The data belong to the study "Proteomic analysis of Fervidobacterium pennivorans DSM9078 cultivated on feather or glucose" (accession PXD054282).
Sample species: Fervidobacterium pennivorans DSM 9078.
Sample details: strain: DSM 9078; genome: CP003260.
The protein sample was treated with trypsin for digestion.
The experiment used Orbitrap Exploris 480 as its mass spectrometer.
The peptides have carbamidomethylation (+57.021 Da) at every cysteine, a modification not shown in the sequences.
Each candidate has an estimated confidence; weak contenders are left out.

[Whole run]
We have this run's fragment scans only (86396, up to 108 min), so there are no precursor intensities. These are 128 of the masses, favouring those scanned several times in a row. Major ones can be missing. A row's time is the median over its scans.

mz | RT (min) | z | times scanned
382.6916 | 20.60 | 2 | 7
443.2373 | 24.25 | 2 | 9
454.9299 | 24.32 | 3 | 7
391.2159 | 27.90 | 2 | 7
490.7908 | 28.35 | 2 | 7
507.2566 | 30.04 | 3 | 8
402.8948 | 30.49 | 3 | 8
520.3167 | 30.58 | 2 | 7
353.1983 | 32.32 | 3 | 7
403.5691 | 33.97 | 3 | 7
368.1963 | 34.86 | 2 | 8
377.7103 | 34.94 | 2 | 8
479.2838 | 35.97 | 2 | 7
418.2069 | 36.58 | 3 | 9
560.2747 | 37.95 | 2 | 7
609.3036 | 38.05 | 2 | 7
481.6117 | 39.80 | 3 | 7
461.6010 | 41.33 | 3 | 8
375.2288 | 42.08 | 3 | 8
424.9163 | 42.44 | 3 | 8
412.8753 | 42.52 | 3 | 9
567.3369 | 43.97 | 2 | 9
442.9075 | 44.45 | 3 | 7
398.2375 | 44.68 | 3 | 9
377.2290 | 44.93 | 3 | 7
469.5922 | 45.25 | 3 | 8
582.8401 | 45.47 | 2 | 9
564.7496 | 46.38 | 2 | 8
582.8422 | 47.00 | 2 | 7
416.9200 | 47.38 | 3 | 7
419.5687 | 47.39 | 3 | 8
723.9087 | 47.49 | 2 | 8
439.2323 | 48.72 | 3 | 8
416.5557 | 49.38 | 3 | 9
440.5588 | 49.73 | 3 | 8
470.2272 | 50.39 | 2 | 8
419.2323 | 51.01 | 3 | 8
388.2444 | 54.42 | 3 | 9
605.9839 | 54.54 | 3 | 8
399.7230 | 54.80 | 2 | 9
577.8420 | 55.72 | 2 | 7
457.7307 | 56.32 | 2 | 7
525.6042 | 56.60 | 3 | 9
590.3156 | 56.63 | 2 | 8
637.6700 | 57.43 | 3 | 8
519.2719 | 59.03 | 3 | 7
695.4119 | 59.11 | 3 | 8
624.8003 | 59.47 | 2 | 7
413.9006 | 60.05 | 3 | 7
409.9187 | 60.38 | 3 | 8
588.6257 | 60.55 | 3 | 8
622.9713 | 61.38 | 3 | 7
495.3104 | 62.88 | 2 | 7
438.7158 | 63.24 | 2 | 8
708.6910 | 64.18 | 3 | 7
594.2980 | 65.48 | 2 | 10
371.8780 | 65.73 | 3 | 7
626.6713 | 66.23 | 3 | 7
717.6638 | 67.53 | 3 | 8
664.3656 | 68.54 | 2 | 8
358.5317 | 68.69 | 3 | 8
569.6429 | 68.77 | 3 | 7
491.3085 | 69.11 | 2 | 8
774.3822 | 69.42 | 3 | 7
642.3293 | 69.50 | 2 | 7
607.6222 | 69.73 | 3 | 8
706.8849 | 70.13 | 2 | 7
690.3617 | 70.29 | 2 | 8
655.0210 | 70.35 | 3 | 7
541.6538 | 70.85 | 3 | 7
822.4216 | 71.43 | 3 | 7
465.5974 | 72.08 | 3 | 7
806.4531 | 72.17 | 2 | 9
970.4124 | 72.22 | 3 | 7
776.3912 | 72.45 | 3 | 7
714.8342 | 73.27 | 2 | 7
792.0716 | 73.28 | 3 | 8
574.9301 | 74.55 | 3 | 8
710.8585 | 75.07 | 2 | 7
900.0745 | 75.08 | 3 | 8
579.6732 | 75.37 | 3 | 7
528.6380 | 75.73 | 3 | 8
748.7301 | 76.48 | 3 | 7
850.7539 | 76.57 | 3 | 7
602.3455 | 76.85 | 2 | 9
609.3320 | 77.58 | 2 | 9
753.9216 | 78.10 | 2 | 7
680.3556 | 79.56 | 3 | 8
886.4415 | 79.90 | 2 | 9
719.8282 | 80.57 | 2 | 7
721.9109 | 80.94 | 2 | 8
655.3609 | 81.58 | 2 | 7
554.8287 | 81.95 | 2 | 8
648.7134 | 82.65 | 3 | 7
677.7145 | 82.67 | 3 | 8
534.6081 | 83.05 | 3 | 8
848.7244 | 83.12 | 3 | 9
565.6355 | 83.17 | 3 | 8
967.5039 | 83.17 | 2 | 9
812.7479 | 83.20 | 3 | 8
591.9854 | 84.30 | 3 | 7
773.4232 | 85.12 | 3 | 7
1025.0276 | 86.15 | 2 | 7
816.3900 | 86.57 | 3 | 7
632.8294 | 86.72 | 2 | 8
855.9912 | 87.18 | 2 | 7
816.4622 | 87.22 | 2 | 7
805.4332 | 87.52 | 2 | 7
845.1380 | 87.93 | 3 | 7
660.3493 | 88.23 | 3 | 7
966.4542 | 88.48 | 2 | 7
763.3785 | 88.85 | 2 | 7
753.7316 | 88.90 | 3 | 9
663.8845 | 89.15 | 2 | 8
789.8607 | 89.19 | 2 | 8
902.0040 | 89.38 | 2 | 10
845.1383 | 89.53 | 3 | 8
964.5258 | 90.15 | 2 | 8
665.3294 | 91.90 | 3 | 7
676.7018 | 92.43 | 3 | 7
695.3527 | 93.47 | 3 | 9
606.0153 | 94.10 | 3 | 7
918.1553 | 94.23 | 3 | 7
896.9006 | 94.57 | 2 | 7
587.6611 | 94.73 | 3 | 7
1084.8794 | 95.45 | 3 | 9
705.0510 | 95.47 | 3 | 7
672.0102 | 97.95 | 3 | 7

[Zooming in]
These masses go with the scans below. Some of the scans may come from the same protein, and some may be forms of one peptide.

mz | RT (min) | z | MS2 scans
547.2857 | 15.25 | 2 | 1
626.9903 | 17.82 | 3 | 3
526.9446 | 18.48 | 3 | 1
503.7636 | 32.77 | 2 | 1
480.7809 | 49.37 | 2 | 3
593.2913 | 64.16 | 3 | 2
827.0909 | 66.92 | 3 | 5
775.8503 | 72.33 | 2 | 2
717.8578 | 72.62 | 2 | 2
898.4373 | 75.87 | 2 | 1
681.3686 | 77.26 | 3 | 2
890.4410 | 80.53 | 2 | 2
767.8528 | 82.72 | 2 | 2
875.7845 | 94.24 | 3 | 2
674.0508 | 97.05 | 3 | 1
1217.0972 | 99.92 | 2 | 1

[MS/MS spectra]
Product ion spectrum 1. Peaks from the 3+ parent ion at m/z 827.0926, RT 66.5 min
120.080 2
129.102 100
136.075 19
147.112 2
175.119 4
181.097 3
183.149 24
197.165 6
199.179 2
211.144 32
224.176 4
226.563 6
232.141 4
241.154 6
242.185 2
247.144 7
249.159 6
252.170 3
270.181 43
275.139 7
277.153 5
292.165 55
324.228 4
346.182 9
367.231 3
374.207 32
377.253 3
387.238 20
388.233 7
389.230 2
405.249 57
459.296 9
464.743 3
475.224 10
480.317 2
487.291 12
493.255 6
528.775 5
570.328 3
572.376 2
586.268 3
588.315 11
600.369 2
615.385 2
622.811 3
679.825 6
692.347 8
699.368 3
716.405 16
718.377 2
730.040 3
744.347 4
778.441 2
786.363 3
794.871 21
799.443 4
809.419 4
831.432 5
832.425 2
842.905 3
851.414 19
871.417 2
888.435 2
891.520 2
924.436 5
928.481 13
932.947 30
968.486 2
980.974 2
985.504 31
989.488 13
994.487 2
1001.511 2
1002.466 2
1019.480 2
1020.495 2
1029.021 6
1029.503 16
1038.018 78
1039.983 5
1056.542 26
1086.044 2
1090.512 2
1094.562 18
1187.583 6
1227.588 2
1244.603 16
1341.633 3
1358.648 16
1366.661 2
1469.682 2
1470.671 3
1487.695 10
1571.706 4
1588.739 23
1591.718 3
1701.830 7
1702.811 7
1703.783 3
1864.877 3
Leading candidate: YKLPLYITENGMAGPDKLENGR
ID confidence: confident, 99%
Protein: Beta-glucosidase (Ferpe_0040, H9U9K9)
Fragment matches:
- 175.119: y1
- 232.141: y2
- 346.182: y3
- 475.224: y4
- 588.315: y5
- 716.405: y6
- 831.432: y7
- 928.481: y8
- 464.743: y8^2+
- 985.504: y9
- 493.255: y9^2+
- 1056.542: y10
- 528.775: y10^2+
- 1187.583: y11
- 1244.603: y12
- 622.811: y12^2+
- 1358.648: y13
- 679.825: y13^2+
- 1487.695: y14
- 744.347: y14^2+
- 1588.739: y15
- 794.871: y15^2+
- 1701.830: y16
- 851.414: y16^2+
- 1864.877: y17
- 932.947: y17^2+
- 989.488: y18^2+
- 1038.018: y19^2+
- 692.347: y19^3+
- 1094.562: y20^2+
- 730.040: y20^3+
- 292.165: b2
- 405.249: b3
- 615.385: b5
- 778.441: b6
- 968.486: y9-NH3
- 1227.588: y12-NH3
- 1341.633: y13-NH3
- 1469.682: y14-H2O
- 1470.671: y14-NH3
- 1571.706: y15-NH3
- 786.363: y15-NH3^2+
- 842.905: y16-NH3^2+
- 924.436: y17-NH3^2+
- 980.974: y18-NH3^2+
- 1029.503: y19-NH3^2+
- 1086.044: y20-NH3^2+
- 275.139: b2-NH3
- 387.238: b3-H2O
- 377.253: a3
- 183.149: LP-CO internal
- 211.144: LP internal
- 242.185: KL internal
- 249.159: LY-CO internal
- 277.153: LY internal
- 324.228: LPL internal
- 374.207: PLY internal
- 487.291: LPLY internal
- 136.075: imm Y

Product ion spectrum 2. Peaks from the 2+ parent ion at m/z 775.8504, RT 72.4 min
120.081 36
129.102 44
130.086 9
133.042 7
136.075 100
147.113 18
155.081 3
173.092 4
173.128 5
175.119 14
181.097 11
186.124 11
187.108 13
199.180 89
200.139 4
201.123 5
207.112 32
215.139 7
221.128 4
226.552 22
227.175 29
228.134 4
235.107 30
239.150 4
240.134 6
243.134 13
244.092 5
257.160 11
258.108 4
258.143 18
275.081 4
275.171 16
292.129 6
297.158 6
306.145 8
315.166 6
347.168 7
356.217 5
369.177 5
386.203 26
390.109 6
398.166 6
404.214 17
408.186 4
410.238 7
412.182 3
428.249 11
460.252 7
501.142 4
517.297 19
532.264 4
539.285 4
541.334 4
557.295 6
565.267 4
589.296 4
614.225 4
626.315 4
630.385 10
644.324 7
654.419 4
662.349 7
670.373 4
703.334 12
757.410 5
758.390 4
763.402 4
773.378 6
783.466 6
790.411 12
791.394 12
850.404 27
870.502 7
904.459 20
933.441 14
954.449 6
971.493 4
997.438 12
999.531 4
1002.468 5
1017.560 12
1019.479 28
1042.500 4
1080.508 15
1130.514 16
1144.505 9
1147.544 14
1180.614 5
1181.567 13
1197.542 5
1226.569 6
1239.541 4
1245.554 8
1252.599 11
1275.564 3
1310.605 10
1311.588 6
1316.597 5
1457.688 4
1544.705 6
Leading candidate: AYATFM(ox)FNELGDR
ID confidence: confident, 99%
Protein: Beta-glucosidase (Ferpe_0040, H9U9K9)
Fragment matches:
- 175.119: y1
- 347.168: y3
- 460.252: y4
- 589.296: y5
- 703.334: y6
- 850.404: y7
- 997.438: y8
- 1144.505: y9
- 1245.554: y10
- 1316.597: y11
- 235.107: b2
- 306.145: b3
- 933.441: y8-CH4SO
- 1080.508: y9-CH4SO
- 1252.599: y11-CH4SO
- 207.112: a2
- 120.081: imm F
- 136.075: imm Y
Likely interfering peptide: IIEGKLESFYQDNCLLEQK, 3+, precursor 776.39. Ions: y1 147.113, b2 227.175, y2 275.171, b3 356.217, y3 404.214, y4 517.297, b5 541.334, y5 630.385, b6 654.419, y6 790.411, y7 904.459, b9 1017.560, y8 1019.479, y9 1147.544, y10 1310.605, y12 1544.705

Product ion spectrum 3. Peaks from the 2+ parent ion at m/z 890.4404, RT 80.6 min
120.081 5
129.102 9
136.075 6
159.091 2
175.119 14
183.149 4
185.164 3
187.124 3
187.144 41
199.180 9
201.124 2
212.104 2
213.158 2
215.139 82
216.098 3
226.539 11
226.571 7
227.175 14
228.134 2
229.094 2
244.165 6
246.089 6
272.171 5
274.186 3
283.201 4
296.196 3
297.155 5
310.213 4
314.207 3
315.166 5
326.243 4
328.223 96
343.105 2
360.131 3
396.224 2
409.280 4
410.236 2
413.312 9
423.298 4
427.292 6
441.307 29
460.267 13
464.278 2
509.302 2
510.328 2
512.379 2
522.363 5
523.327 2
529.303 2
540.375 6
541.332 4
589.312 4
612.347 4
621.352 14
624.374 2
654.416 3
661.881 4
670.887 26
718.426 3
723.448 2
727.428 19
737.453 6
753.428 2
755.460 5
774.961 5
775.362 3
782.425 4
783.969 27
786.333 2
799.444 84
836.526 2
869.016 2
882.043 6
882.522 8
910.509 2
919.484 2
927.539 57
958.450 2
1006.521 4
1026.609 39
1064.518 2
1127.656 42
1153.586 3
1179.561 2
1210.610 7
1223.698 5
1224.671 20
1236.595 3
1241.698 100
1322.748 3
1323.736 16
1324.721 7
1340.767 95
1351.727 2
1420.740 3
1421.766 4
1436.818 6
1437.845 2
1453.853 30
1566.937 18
Leading candidate: MNNPLGFSYVQGDLPK
ID confidence: possible, 55%
Protein: Beta-glucosidase (Ferpe_0040, H9U9K9), if the peptide is right
Fragment matches:
- 244.165: y2
- 529.303: y5
- 919.484: y8
- 1006.521: y9
- 1153.586: y10
- 1210.610: y11
- 1420.740: y13
- 246.089: b2
- 360.131: b3
- 129.102: y1-H2O
- 343.105: b3-NH3
- 120.081: imm F
- 136.075: imm Y

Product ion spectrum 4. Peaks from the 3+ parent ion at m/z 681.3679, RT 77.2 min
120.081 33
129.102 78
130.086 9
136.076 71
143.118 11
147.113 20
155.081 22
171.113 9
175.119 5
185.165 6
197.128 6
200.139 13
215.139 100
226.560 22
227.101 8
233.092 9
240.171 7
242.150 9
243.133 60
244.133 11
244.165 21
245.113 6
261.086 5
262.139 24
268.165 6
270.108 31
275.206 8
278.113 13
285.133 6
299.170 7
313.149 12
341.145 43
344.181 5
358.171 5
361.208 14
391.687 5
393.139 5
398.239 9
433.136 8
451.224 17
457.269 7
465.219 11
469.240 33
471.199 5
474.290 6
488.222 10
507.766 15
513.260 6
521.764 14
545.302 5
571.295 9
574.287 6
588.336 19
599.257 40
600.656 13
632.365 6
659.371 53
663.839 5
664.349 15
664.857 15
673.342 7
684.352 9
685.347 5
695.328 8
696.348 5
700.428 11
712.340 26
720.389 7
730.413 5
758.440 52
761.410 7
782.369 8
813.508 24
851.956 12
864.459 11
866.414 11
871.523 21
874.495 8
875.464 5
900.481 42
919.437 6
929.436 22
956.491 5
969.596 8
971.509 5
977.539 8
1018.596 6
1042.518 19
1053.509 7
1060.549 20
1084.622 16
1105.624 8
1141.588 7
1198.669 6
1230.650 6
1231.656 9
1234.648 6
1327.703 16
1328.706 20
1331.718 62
Leading candidate: IEPGDAKPESFLVANLVDK
ID confidence: confident, 99%
Protein: Beta-glucosidase (Ferpe_0040, H9U9K9)
Fragment matches:
- 147.113: y1
- 262.139: y2
- 361.208: y3
- 474.290: y4
- 588.336: y5
- 659.371: y6
- 758.440: y7
- 871.523: y8
- 1018.596: y9
- 1105.624: y10
- 1331.718: y12
- 730.413: y13^2+
- 851.956: y16^2+
- 900.481: y17^2+
- 600.656: y17^3+
- 243.133: b2
- 129.102: y1-H2O
- 130.086: y1-NH3
- 245.113: y2-NH3
- 344.181: y3-NH3
- 457.269: y4-NH3
- 956.491: y18-NH3^2+
- 215.139: a2
- 270.108: PGD internal
- 299.170: ANL internal
- 341.145: PGDA internal
- 398.239: LVAN internal
- 469.240: PGDAK internal
- 574.287: PESFL internal
- 120.081: imm F
Likely interfering peptide: HFDAQIPGIGELEELDKK, 3+, precursor 680.35. Ions: y2 275.206, b2 285.133, b4 471.199, b5 599.257, b6 712.340, b8 866.414, y9 1060.549, y11 1230.650, y12 1327.703

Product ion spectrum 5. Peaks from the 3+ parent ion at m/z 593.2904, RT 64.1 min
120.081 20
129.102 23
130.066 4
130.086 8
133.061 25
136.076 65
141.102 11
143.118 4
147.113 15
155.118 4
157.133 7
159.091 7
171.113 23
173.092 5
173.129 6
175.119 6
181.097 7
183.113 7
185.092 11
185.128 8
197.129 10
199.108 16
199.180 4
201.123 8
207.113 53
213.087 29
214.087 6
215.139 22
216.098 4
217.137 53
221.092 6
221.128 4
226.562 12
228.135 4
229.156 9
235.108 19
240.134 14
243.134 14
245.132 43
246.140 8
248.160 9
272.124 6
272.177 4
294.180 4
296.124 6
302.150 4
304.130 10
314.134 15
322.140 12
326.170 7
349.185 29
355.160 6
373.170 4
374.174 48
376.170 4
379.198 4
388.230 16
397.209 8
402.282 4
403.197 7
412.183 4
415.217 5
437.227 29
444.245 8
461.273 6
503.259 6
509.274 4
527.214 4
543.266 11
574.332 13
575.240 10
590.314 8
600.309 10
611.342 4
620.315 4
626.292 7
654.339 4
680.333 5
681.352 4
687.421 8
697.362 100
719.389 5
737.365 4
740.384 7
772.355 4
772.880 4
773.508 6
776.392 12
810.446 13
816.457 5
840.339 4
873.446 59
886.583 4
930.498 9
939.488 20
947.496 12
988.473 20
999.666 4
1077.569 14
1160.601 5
Compared with scan 2, the neutral mass is about 227.16 Da heavier. The peaks in common include scan 2's b2. Moved by the same mass: scan 2's y1 to 402.282 (y3 here), y3 to 574.332 (y5 here), y4 to 687.421 (y6 here), y5 to 816.457 (y7 here), y6 to 930.498 (y8 here).
Leading candidate: AYATFM(ox)FNELGDRVK
ID confidence: confident, 99%
Protein: Beta-glucosidase (Ferpe_0040, H9U9K9)
Fragment matches:
- 147.113: y1
- 402.282: y3
- 574.332: y5
- 687.421: y6
- 816.457: y7
- 930.498: y8
- 1077.569: y9
- 235.108: b2
- 129.102: y1-H2O
- 130.086: y1-NH3
- 229.156: y2-NH3
- 1160.601: y10-CH4SO
- 207.113: a2
- 120.081: imm F
- 136.076: imm Y
Likely interfering peptide: MLEIPPDVGGR, 2+, precursor 592.31. Ions: y1 175.119, b2 245.132, b3 374.174, y4 388.230, y5 503.259, y6 600.309, y7 697.362, y8 810.446, y9 939.488

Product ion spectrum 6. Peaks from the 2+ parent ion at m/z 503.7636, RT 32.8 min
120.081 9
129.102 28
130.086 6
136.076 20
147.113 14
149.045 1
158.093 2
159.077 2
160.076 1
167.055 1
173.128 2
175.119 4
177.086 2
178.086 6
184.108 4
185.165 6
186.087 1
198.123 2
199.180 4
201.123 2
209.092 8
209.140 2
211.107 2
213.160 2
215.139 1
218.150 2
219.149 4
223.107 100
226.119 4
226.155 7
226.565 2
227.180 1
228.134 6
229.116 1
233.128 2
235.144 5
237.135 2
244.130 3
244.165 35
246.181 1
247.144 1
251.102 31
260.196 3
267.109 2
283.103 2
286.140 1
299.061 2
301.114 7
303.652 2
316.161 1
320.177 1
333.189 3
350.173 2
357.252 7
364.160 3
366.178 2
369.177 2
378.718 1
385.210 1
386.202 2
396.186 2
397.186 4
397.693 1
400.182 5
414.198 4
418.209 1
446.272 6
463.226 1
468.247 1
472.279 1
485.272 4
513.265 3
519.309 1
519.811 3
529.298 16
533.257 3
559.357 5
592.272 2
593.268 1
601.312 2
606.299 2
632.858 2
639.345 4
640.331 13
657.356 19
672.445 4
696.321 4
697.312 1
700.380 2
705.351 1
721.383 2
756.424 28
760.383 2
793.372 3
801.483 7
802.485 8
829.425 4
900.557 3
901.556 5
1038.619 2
Leading candidate: SYVQGDLPK
ID confidence: confident, 99%
Protein: Beta-glucosidase (Ferpe_0040, H9U9K9)
Fragment matches:
- 147.113: y1
- 244.165: y2
- 357.252: y3
- 472.279: y4
- 529.298: y5
- 657.356: y6
- 756.424: y7
- 378.718: y7^2+
- 251.102: b2
- 350.173: b3
- 129.102: y1-H2O
- 130.086: y1-NH3
- 226.155: y2-H2O
- 639.345: y6-H2O
- 640.331: y6-NH3
- 320.177: y6-H2O^2+
- 223.107: a2
- 158.093: QG-CO internal
- 186.087: QG internal
- 201.123: DL-CO internal
- 228.134: VQ internal
- 229.116: DL internal
- 286.140: GDL internal
- 301.114: QGD internal
- 400.182: VQGD internal
- 414.198: QGDL internal
- 136.076: imm Y

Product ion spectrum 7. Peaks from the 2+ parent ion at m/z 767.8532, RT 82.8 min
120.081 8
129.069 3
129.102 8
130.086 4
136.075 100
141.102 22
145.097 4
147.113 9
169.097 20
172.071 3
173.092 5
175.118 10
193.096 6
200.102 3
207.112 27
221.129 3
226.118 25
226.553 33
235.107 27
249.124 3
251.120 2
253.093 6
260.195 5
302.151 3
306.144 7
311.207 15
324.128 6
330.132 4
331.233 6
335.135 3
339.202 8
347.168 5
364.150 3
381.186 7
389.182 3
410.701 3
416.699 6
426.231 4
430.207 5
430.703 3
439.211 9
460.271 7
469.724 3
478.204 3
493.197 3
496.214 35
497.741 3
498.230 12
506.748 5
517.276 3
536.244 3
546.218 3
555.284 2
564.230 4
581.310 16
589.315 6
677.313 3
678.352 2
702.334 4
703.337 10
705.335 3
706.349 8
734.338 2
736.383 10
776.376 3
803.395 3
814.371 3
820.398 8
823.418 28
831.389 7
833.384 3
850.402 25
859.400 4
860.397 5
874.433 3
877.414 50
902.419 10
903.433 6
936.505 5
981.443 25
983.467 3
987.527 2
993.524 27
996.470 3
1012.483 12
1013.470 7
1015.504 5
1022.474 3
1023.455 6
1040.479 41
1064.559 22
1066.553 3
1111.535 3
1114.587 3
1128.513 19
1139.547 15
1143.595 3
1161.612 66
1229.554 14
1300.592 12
Compared with scan 2, the neutral mass is about 15.99 Da lighter. Shared peaks include that scan's b2, b3, y1, y3, y6 and y7. Shifted by that mass: scan 2's y8 to 981.443, y9 to 1128.513, y10 to 1229.554, y11 to 1300.592.
Leading candidate: AYATFMFNELGDR
ID confidence: confident, 99%
Protein: Beta-glucosidase (Ferpe_0040, H9U9K9)
Fragment matches:
- 175.118: y1
- 347.168: y3
- 703.337: y6
- 850.402: y7
- 981.443: y8
- 1128.513: y9
- 1229.554: y10
- 1300.592: y11
- 235.107: b2
- 306.144: b3
- 833.384: y7-NH3
- 416.699: y7-H2O^2+
- 389.182: b4-H2O
- 536.244: b5-H2O
- 207.112: a2
- 120.081: imm F
- 136.075: imm Y

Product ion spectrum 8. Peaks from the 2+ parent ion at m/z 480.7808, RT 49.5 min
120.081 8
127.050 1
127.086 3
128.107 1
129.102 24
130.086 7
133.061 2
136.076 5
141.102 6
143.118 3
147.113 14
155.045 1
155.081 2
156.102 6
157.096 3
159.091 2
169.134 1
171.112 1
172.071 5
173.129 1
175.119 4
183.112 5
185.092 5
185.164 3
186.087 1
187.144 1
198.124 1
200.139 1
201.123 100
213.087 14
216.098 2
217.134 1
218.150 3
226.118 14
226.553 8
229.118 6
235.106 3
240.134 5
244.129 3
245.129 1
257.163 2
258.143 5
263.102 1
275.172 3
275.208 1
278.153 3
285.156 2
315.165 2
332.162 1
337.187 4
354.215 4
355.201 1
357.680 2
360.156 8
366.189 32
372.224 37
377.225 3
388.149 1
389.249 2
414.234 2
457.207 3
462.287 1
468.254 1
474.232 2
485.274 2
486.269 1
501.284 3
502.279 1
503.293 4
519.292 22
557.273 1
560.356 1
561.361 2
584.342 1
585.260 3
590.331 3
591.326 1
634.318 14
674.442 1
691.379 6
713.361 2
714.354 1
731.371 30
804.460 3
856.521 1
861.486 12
Leading candidate: VGLTNVVMK
ID confidence: confident, 99%
Protein: Beta-glucosidase (Ferpe_0040, H9U9K9)
Fragment matches:
- 147.113: y1
- 278.153: y2
- 377.225: y3
- 590.331: y5
- 691.379: y6
- 804.460: y7
- 861.486: y8
- 157.096: b2
- 485.274: b5
- 584.342: b6
- 130.086: y1-NH3
- 337.187: y6-H2O^2+
- 468.254: b5-NH3
- 129.102: a2
Likely interfering peptide: DIPDFPQK, 2+, precursor 480.25. Ions: b2 229.118, y2 275.172, y3 372.224, y4 519.292, y5 634.318, y6 731.371

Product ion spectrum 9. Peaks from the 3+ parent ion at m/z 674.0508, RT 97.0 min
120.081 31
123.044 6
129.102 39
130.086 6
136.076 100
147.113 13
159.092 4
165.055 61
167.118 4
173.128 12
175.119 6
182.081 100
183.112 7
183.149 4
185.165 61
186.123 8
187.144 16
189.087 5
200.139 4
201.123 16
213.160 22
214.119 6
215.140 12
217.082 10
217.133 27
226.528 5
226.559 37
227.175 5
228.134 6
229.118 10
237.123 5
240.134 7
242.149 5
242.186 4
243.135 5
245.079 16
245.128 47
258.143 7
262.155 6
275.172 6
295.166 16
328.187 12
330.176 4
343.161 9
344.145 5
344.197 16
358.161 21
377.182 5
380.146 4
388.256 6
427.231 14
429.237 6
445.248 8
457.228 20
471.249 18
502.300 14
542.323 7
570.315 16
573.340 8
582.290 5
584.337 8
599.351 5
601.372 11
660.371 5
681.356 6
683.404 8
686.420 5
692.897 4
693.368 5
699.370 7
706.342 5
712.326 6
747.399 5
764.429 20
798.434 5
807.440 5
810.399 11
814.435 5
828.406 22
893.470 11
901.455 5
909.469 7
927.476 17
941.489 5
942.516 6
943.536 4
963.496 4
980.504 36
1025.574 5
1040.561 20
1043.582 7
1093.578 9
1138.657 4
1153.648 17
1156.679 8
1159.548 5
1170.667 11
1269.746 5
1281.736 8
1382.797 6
Leading candidate: LVDELLKNDIKPFVTLY
ID confidence: confident, 99%
Protein: Beta-glucosidase (Ferpe_0040, H9U9K9)
Fragment matches:
- 182.081: y1
- 295.166: y2
- 213.160: b2
- 328.187: b3
- 457.228: b4
- 570.315: b5
- 683.404: b6
- 1040.561: b9
- 1153.648: b10
- 1281.736: b11
- 660.371: y11-H2O^2+
- 185.165: a2
- 429.237: a4
- 343.161: NDI internal
- 344.145: VDE internal
- 344.197: PFV internal
- 358.161: DEL internal
- 445.248: PFVT internal
- 471.249: DELL internal
- 120.081: imm F
- 136.076: imm Y

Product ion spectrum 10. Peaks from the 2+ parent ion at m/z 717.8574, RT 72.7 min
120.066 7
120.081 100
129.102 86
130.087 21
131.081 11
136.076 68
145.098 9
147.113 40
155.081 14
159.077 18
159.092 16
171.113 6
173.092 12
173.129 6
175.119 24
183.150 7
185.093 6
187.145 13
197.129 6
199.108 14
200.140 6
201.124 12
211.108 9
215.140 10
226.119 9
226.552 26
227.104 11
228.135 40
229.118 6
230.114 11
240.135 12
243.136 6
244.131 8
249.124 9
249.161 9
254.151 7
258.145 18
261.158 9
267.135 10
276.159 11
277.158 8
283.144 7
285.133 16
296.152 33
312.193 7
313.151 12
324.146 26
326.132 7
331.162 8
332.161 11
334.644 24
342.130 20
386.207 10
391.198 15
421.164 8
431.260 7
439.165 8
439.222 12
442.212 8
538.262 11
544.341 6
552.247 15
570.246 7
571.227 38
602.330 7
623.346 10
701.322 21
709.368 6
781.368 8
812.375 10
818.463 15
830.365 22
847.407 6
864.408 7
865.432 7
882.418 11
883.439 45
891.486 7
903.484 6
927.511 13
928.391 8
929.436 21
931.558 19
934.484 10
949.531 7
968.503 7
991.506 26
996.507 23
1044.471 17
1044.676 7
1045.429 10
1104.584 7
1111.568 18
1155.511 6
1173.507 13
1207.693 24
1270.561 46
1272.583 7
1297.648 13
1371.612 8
Leading candidate: HWDLPYALYEK
ID confidence: confident, 99%
Protein: Beta-glucosidase (Ferpe_0040, H9U9K9)
Fragment matches:
- 147.113: y1
- 276.159: y2
- 439.222: y3
- 623.346: y5
- 883.439: y7
- 1111.568: y9
- 1297.648: y10
- 324.146: b2
- 439.165: b3
- 552.247: b4
- 812.375: b6
- 442.212: b7^2+
- 996.507: b8
- 129.102: y1-H2O
- 130.087: y1-NH3
- 258.145: y2-H2O
- 865.432: y7-H2O
- 421.164: b3-H2O
- 296.152: a2
- 968.503: a8
- 332.161: PYA internal
- 136.076: imm Y
- 159.092: imm W

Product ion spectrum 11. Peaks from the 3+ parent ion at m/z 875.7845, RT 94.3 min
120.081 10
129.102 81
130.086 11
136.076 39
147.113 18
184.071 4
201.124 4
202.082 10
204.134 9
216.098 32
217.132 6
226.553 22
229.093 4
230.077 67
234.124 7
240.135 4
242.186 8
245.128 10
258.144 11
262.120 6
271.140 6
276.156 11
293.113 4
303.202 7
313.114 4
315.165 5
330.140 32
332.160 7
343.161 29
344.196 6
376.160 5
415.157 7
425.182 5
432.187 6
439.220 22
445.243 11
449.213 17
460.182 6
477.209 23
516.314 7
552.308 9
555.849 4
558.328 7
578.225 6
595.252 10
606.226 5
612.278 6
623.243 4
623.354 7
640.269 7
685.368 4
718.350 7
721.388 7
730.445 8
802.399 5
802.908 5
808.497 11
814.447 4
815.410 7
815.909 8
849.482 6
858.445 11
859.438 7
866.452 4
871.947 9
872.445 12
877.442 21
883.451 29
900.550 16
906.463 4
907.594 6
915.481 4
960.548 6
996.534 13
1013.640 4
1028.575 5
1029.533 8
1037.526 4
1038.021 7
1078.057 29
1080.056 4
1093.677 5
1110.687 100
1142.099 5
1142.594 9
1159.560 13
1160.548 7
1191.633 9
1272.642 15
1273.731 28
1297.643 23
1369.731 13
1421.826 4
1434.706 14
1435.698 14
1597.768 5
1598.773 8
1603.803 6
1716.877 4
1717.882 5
Against scan 10, this peptide measures about 1190.63 Da heavier. The peaks in common include scan 10's y1, y2, y3, y7 and y10. Moved by the same mass, divided by the ion's charge: that scan's b7^2+ to 1037.526 (b17^2+ here).
Leading candidate: NDIKPFVTLYHWDLPYALYEK
ID confidence: confident, 99%
Protein: Beta-glucosidase (Ferpe_0040, H9U9K9)
Fragment matches:
- 147.113: y1
- 276.156: y2
- 439.220: y3
- 552.308: y4
- 883.451: y7
- 996.534: y8
- 1297.643: y10
- 1434.706: y11
- 1597.768: y12
- 906.463: y14^2+
- 1029.533: y16^2+
- 1078.057: y17^2+
- 1142.099: y18^2+
- 230.077: b2
- 343.161: b3
- 814.447: b7
- 915.481: b8
- 1028.575: b9
- 1191.633: b10
- 815.410: b13^2+
- 871.947: b14^2+
- 1037.526: b17^2+
- 129.102: y1-H2O
- 130.086: y1-NH3
- 258.144: y2-H2O
- 202.082: a2
- 315.165: a3
- 332.160: PYA internal
- 344.196: PFV internal
- 445.243: PFVT internal
- 558.328: PFVTL internal
- 721.388: PFVTLY internal
- 120.081: imm F
- 136.076: imm Y
- 815.909: b13^2+ 13C
- 872.445: b14^2+ 13C
- 1038.021: b17^2+ 13C
- 1142.594: y18^2+ 13C
- 1435.698: y11 13C
- 1598.773: y12 13C
Likely interfering peptide: TNNFYPLGLTLNVVGK, 2+, precursor 875.48. Ions: y2 204.134, b2 216.098, y3 303.202, b3 330.140, b4 477.209, y5 516.314, b5 640.269, y7 730.445, y9 900.550, y10 1013.640, y11 1110.687

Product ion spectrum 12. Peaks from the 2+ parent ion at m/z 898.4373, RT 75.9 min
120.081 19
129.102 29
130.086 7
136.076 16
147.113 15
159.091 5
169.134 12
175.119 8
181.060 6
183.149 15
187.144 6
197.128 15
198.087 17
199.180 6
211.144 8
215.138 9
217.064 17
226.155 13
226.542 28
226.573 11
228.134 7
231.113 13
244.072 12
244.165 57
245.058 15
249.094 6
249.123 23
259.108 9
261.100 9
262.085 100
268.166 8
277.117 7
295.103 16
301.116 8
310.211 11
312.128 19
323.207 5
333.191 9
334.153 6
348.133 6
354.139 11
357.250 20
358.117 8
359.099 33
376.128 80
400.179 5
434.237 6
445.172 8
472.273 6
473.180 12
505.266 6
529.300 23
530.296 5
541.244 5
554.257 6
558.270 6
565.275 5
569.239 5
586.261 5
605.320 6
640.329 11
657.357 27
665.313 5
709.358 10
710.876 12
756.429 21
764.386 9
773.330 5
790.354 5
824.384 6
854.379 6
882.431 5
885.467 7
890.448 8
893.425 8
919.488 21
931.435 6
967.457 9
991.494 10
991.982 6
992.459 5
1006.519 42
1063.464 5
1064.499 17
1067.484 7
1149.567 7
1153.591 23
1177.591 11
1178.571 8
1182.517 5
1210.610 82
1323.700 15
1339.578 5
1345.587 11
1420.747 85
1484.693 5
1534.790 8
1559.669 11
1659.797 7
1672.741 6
Against scan 6, the neutral mass is about 789.35 Da heavier. Recurring here: scan 6's y1, y2, y3, y4, y5, y6 and y7.
Leading candidate: M(ox)NNPLGFSYVQGDLPK
ID confidence: confident, 99%
Protein: Beta-glucosidase (Ferpe_0040, H9U9K9)
Fragment matches:
- 147.113: y1
- 244.165: y2
- 357.250: y3
- 472.273: y4
- 529.300: y5
- 657.357: y6
- 756.429: y7
- 919.488: y8
- 1006.519: y9
- 1153.591: y10
- 1210.610: y11
- 1323.700: y12
- 1420.747: y13
- 710.876: y13^2+
- 1534.790: y14
- 262.085: b2
- 376.128: b3
- 473.180: b4
- 586.261: b5
- 790.354: b7
- 129.102: y1-H2O
- 130.086: y1-NH3
- 226.155: y2-H2O
- 640.329: y6-NH3
- 198.087: b2-CH4SO
- 244.072: b2-H2O
- 245.058: b2-NH3
- 312.128: b3-CH4SO
- 358.117: b3-H2O
- 359.099: b3-NH3
- 569.239: b5-NH3
- 773.330: b7-NH3
- 348.133: a3
- 558.270: a5
- 183.149: PL-CO internal
- 211.144: PL internal
- 228.134: VQ internal
- 268.166: PLG internal
- 301.116: QGD internal
- 120.081: imm F
- 136.076: imm Y

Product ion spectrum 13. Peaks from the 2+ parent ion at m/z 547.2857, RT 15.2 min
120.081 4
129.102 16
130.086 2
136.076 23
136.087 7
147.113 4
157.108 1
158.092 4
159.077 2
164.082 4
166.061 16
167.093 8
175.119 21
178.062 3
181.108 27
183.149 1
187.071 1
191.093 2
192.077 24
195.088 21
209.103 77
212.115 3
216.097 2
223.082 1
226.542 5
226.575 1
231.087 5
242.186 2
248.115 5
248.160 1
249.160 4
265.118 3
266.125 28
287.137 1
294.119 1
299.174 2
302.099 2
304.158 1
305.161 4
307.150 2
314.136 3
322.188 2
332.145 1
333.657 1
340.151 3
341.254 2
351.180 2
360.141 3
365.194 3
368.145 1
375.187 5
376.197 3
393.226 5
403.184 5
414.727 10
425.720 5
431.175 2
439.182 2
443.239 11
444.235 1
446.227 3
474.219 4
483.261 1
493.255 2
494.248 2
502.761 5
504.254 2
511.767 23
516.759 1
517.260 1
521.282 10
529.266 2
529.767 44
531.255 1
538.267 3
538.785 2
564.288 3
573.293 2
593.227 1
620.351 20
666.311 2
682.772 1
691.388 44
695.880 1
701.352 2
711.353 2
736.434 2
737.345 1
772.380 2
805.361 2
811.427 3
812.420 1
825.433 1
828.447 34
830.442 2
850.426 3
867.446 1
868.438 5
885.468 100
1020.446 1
Leading candidate: AHGHAVQAFR
ID confidence: confident, 99%
Protein: Beta-glucosidase (Ferpe_0040, H9U9K9)
Fragment matches:
- 175.119: y1
- 322.188: y2
- 393.226: y3
- 521.282: y4
- 620.351: y5
- 691.388: y6
- 828.447: y7
- 414.727: y7^2+
- 885.468: y8
- 443.239: y8^2+
- 511.767: y9^2+
- 209.103: b2
- 266.125: b3
- 403.184: b4
- 474.219: b5
- 573.293: b6
- 701.352: b7
- 351.180: b7^2+
- 772.380: b8
- 157.108: y1-H2O
- 158.092: y1-NH3
- 305.161: y2-NH3
- 376.197: y3-NH3
- 504.254: y4-NH3
- 811.427: y7-NH3
- 868.438: y8-NH3
- 191.093: b2-H2O
- 248.115: b3-H2O
- 181.108: a2
- 375.187: a4
- 446.227: a5
- 167.093: HG-CO internal
- 195.088: HG internal
- 299.174: AVQ internal
- 332.145: HGH internal
- 365.194: GHAV internal
- 120.081: imm F

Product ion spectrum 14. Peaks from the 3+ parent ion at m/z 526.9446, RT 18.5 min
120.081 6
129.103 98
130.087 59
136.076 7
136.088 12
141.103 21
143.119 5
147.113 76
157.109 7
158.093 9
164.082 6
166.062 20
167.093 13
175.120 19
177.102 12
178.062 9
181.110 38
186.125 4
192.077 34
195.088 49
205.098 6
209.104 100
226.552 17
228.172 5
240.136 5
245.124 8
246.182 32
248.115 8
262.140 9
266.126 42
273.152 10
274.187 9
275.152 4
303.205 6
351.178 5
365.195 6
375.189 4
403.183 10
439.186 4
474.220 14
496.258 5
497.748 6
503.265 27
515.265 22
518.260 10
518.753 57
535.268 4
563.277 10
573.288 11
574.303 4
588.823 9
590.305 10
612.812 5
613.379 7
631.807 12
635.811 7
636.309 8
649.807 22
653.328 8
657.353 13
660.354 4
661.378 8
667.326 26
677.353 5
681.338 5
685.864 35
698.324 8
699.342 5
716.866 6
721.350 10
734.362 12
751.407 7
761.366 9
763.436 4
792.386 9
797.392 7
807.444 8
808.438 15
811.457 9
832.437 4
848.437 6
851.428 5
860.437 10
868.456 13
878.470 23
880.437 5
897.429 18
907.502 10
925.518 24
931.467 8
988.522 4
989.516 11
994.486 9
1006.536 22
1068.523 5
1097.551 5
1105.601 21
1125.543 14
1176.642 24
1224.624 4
Against scan 13, the neutral mass is about 485.26 Da heavier. Recurring here: that scan's b2, b3, b4, b5, b6 and b7^2+. Moved by the same mass: scan 13's y2 to 807.444 (y6 here), y3 to 878.470 (y7 here), y4 to 1006.536 (y8 here), y5 to 1105.601 (y9 here), y6 to 1176.642 (y10 here).
Leading candidate: AHGHAVQAFREEVK
ID confidence: confident, 99%
Protein: Beta-glucosidase (Ferpe_0040, H9U9K9)
Fragment matches:
- 147.113: y1
- 246.182: y2
- 807.444: y6
- 878.470: y7
- 1006.536: y8
- 1105.601: y9
- 1176.642: y10
- 588.823: y10^2+
- 657.353: y11^2+
- 685.864: y12^2+
- 503.265: y13^3+
- 209.104: b2
- 266.126: b3
- 403.183: b4
- 474.220: b5
- 573.288: b6
- 351.178: b7^2+
- 667.326: b12^2+
- 716.866: b13^2+
- 129.103: y1-H2O
- 130.087: y1-NH3
- 228.172: y2-H2O
- 988.522: y8-H2O
- 989.516: y8-NH3
- 677.353: y12-NH3^2+
- 248.115: b3-H2O
- 181.110: a2
- 375.189: a4
- 167.093: HG-CO internal
- 195.088: HG internal
- 365.195: GHAV internal
- 120.081: imm F

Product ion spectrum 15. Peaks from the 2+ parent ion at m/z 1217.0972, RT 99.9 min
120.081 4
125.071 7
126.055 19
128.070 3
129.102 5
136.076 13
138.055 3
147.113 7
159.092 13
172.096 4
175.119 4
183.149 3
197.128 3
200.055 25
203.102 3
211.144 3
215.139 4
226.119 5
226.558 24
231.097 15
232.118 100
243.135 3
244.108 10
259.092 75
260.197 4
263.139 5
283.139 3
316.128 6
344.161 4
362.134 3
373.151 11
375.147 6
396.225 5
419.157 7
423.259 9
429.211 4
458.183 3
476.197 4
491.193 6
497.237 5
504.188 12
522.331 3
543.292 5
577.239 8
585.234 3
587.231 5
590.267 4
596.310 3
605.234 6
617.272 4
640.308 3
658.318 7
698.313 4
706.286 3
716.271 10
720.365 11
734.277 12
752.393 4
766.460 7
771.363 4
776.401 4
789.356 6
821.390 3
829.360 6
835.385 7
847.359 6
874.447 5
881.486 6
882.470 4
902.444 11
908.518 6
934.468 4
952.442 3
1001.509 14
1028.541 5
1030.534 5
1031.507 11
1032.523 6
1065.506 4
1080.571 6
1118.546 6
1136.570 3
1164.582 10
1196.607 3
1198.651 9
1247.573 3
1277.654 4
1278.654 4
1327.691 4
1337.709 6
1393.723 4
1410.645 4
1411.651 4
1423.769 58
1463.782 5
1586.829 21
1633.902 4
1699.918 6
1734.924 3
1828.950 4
Leading candidate: TEMGWEIYPQGLFDMLVYLK
ID confidence: confident, 99%
Protein: Beta-glucosidase (Ferpe_0040, H9U9K9)
Fragment matches:
- 147.113: y1
- 260.197: y2
- 423.259: y3
- 522.331: y4
- 766.460: y6
- 881.486: y7
- 1028.541: y8
- 1198.651: y10
- 1423.769: y12
- 1586.829: y13
- 1699.918: y14
- 1828.950: y15
- 231.097: b2
- 362.134: b3
- 419.157: b4
- 605.234: b5
- 734.277: b6
- 847.359: b7
- 129.102: y1-H2O
- 587.231: b5-H2O
- 716.271: b6-H2O
- 829.360: b7-H2O
- 203.102: a2
- 577.239: a5
- 706.286: a6
- 283.139: PQG internal
- 373.151: GWE internal
- 375.147: MGW internal
- 396.225: PQGL internal
- 429.211: WEI internal
- 504.188: EMGW internal
- 543.292: PQGLF internal
- 658.318: PQGLFD internal
- 120.081: imm F
- 136.076: imm Y
- 159.092: imm W

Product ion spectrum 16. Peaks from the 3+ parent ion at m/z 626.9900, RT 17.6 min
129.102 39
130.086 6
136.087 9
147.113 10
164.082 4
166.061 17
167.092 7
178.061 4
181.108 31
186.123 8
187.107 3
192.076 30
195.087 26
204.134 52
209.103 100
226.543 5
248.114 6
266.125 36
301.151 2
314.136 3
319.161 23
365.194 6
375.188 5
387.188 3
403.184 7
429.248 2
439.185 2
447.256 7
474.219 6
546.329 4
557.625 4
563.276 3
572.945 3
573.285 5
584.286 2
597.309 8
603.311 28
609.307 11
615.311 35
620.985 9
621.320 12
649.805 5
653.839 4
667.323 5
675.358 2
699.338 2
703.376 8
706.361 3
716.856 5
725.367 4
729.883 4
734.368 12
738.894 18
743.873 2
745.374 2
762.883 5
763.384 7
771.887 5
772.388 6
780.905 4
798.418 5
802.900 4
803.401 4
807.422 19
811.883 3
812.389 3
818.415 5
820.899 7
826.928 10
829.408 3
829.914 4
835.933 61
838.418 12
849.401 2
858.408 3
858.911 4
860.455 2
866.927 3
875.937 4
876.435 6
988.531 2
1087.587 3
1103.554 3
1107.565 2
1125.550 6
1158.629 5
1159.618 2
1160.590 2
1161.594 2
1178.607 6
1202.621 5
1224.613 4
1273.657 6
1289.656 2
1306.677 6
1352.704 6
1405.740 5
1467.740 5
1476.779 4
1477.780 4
Compared with scan 14, the neutral mass is about 300.14 Da heavier. The peaks in common include that scan's b2, b3, b4, b5, b6, b12^2+, b13^2+ and y1. Shifted by that mass: that scan's y2 to 546.329 (y5 here), y7 to 1178.607 (y10 here), y8 to 1306.677 (y11 here), y9 to 1405.740 (y12 here), y10 to 1476.779 (y13 here).
Leading candidate: AHGHAVQAFREEVKDGK
ID confidence: confident, 99%
Protein: Beta-glucosidase (Ferpe_0040, H9U9K9)
Fragment matches:
- 147.113: y1
- 204.134: y2
- 319.161: y3
- 447.256: y4
- 546.329: y5
- 1178.607: y10
- 1306.677: y11
- 653.839: y11^2+
- 1405.740: y12
- 703.376: y12^2+
- 1476.779: y13
- 738.894: y13^2+
- 807.422: y14^2+
- 835.933: y15^2+
- 557.625: y15^3+
- 603.311: y16^3+
- 209.103: b2
- 266.125: b3
- 403.184: b4
- 474.219: b5
- 573.285: b6
- 772.388: b8
- 667.323: b12^2+
- 716.856: b13^2+
- 780.905: b14^2+
- 838.418: b15^2+
- 866.927: b16^2+
- 129.102: y1-H2O
- 130.086: y1-NH3
- 186.123: y2-H2O
- 187.107: y2-NH3
- 301.151: y3-H2O
- 429.248: y4-H2O
- 1161.594: y10-NH3
- 1289.656: y11-NH3
- 729.883: y13-H2O^2+
- 798.418: y14-H2O^2+
- 826.928: y15-H2O^2+
- 248.114: b3-H2O
- 829.408: b15-H2O^2+
- 858.408: b16-NH3^2+
- 181.108: a2
- 375.188: a4
- 620.985: prec-H2O^3+
- 621.320: prec-NH3^3+
- 167.092: HG-CO internal
- 195.087: HG internal
- 365.194: GHAV internal
- 829.914: b15-H2O^2+ 13C
- 858.911: b16-NH3^2+ 13C
- 1477.780: y13 13C

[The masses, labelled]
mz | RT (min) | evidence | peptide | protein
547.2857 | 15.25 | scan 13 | AHGHAVQAFR | Beta-glucosidase (H9U9K9)
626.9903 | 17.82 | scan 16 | AHGHAVQAFREEVKDGK | Beta-glucosidase (H9U9K9)
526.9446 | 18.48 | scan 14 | AHGHAVQAFREEVK | Beta-glucosidase (H9U9K9)
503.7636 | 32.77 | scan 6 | SYVQGDLPK | Beta-glucosidase (H9U9K9)
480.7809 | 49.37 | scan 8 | VGLTNVVMK | Beta-glucosidase (H9U9K9)
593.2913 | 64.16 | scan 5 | AYATFM(ox)FNELGDRVK | Beta-glucosidase (H9U9K9)
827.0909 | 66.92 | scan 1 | YKLPLYITENGMAGPDKLENGR | Beta-glucosidase (H9U9K9)
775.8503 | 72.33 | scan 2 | AYATFM(ox)FNELGDR | Beta-glucosidase (H9U9K9)
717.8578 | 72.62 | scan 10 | HWDLPYALYEK | Beta-glucosidase (H9U9K9)
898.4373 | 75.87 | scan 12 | M(ox)NNPLGFSYVQGDLPK | Beta-glucosidase (H9U9K9)
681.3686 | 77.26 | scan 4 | IEPGDAKPESFLVANLVDK | Beta-glucosidase (H9U9K9)
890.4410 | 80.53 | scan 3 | MNNPLGFSYVQGDLPK (uncertain) | Beta-glucosidase (H9U9K9), if the peptide is right
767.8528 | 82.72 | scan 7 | AYATFMFNELGDR | Beta-glucosidase (H9U9K9)
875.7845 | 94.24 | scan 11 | NDIKPFVTLYHWDLPYALYEK | Beta-glucosidase (H9U9K9)
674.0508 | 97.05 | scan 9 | LVDELLKNDIKPFVTLY | Beta-glucosidase (H9U9K9)
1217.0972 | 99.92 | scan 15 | TEMGWEIYPQGLFDMLVYLK | Beta-glucosidase (H9U9K9)

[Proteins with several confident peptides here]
- Scans 1, 2, 4, 5, 6, 7, 8, 9, 10, 11, 12, 13, 14, 15 and 16: 14 peptides of Beta-glucosidase (Ferpe_0040, H9U9K9). These scans cover residues 104-131, 145-159, 200-244, 303-338 and 341-362 of its 438 residues. Scan 3 may belong here too.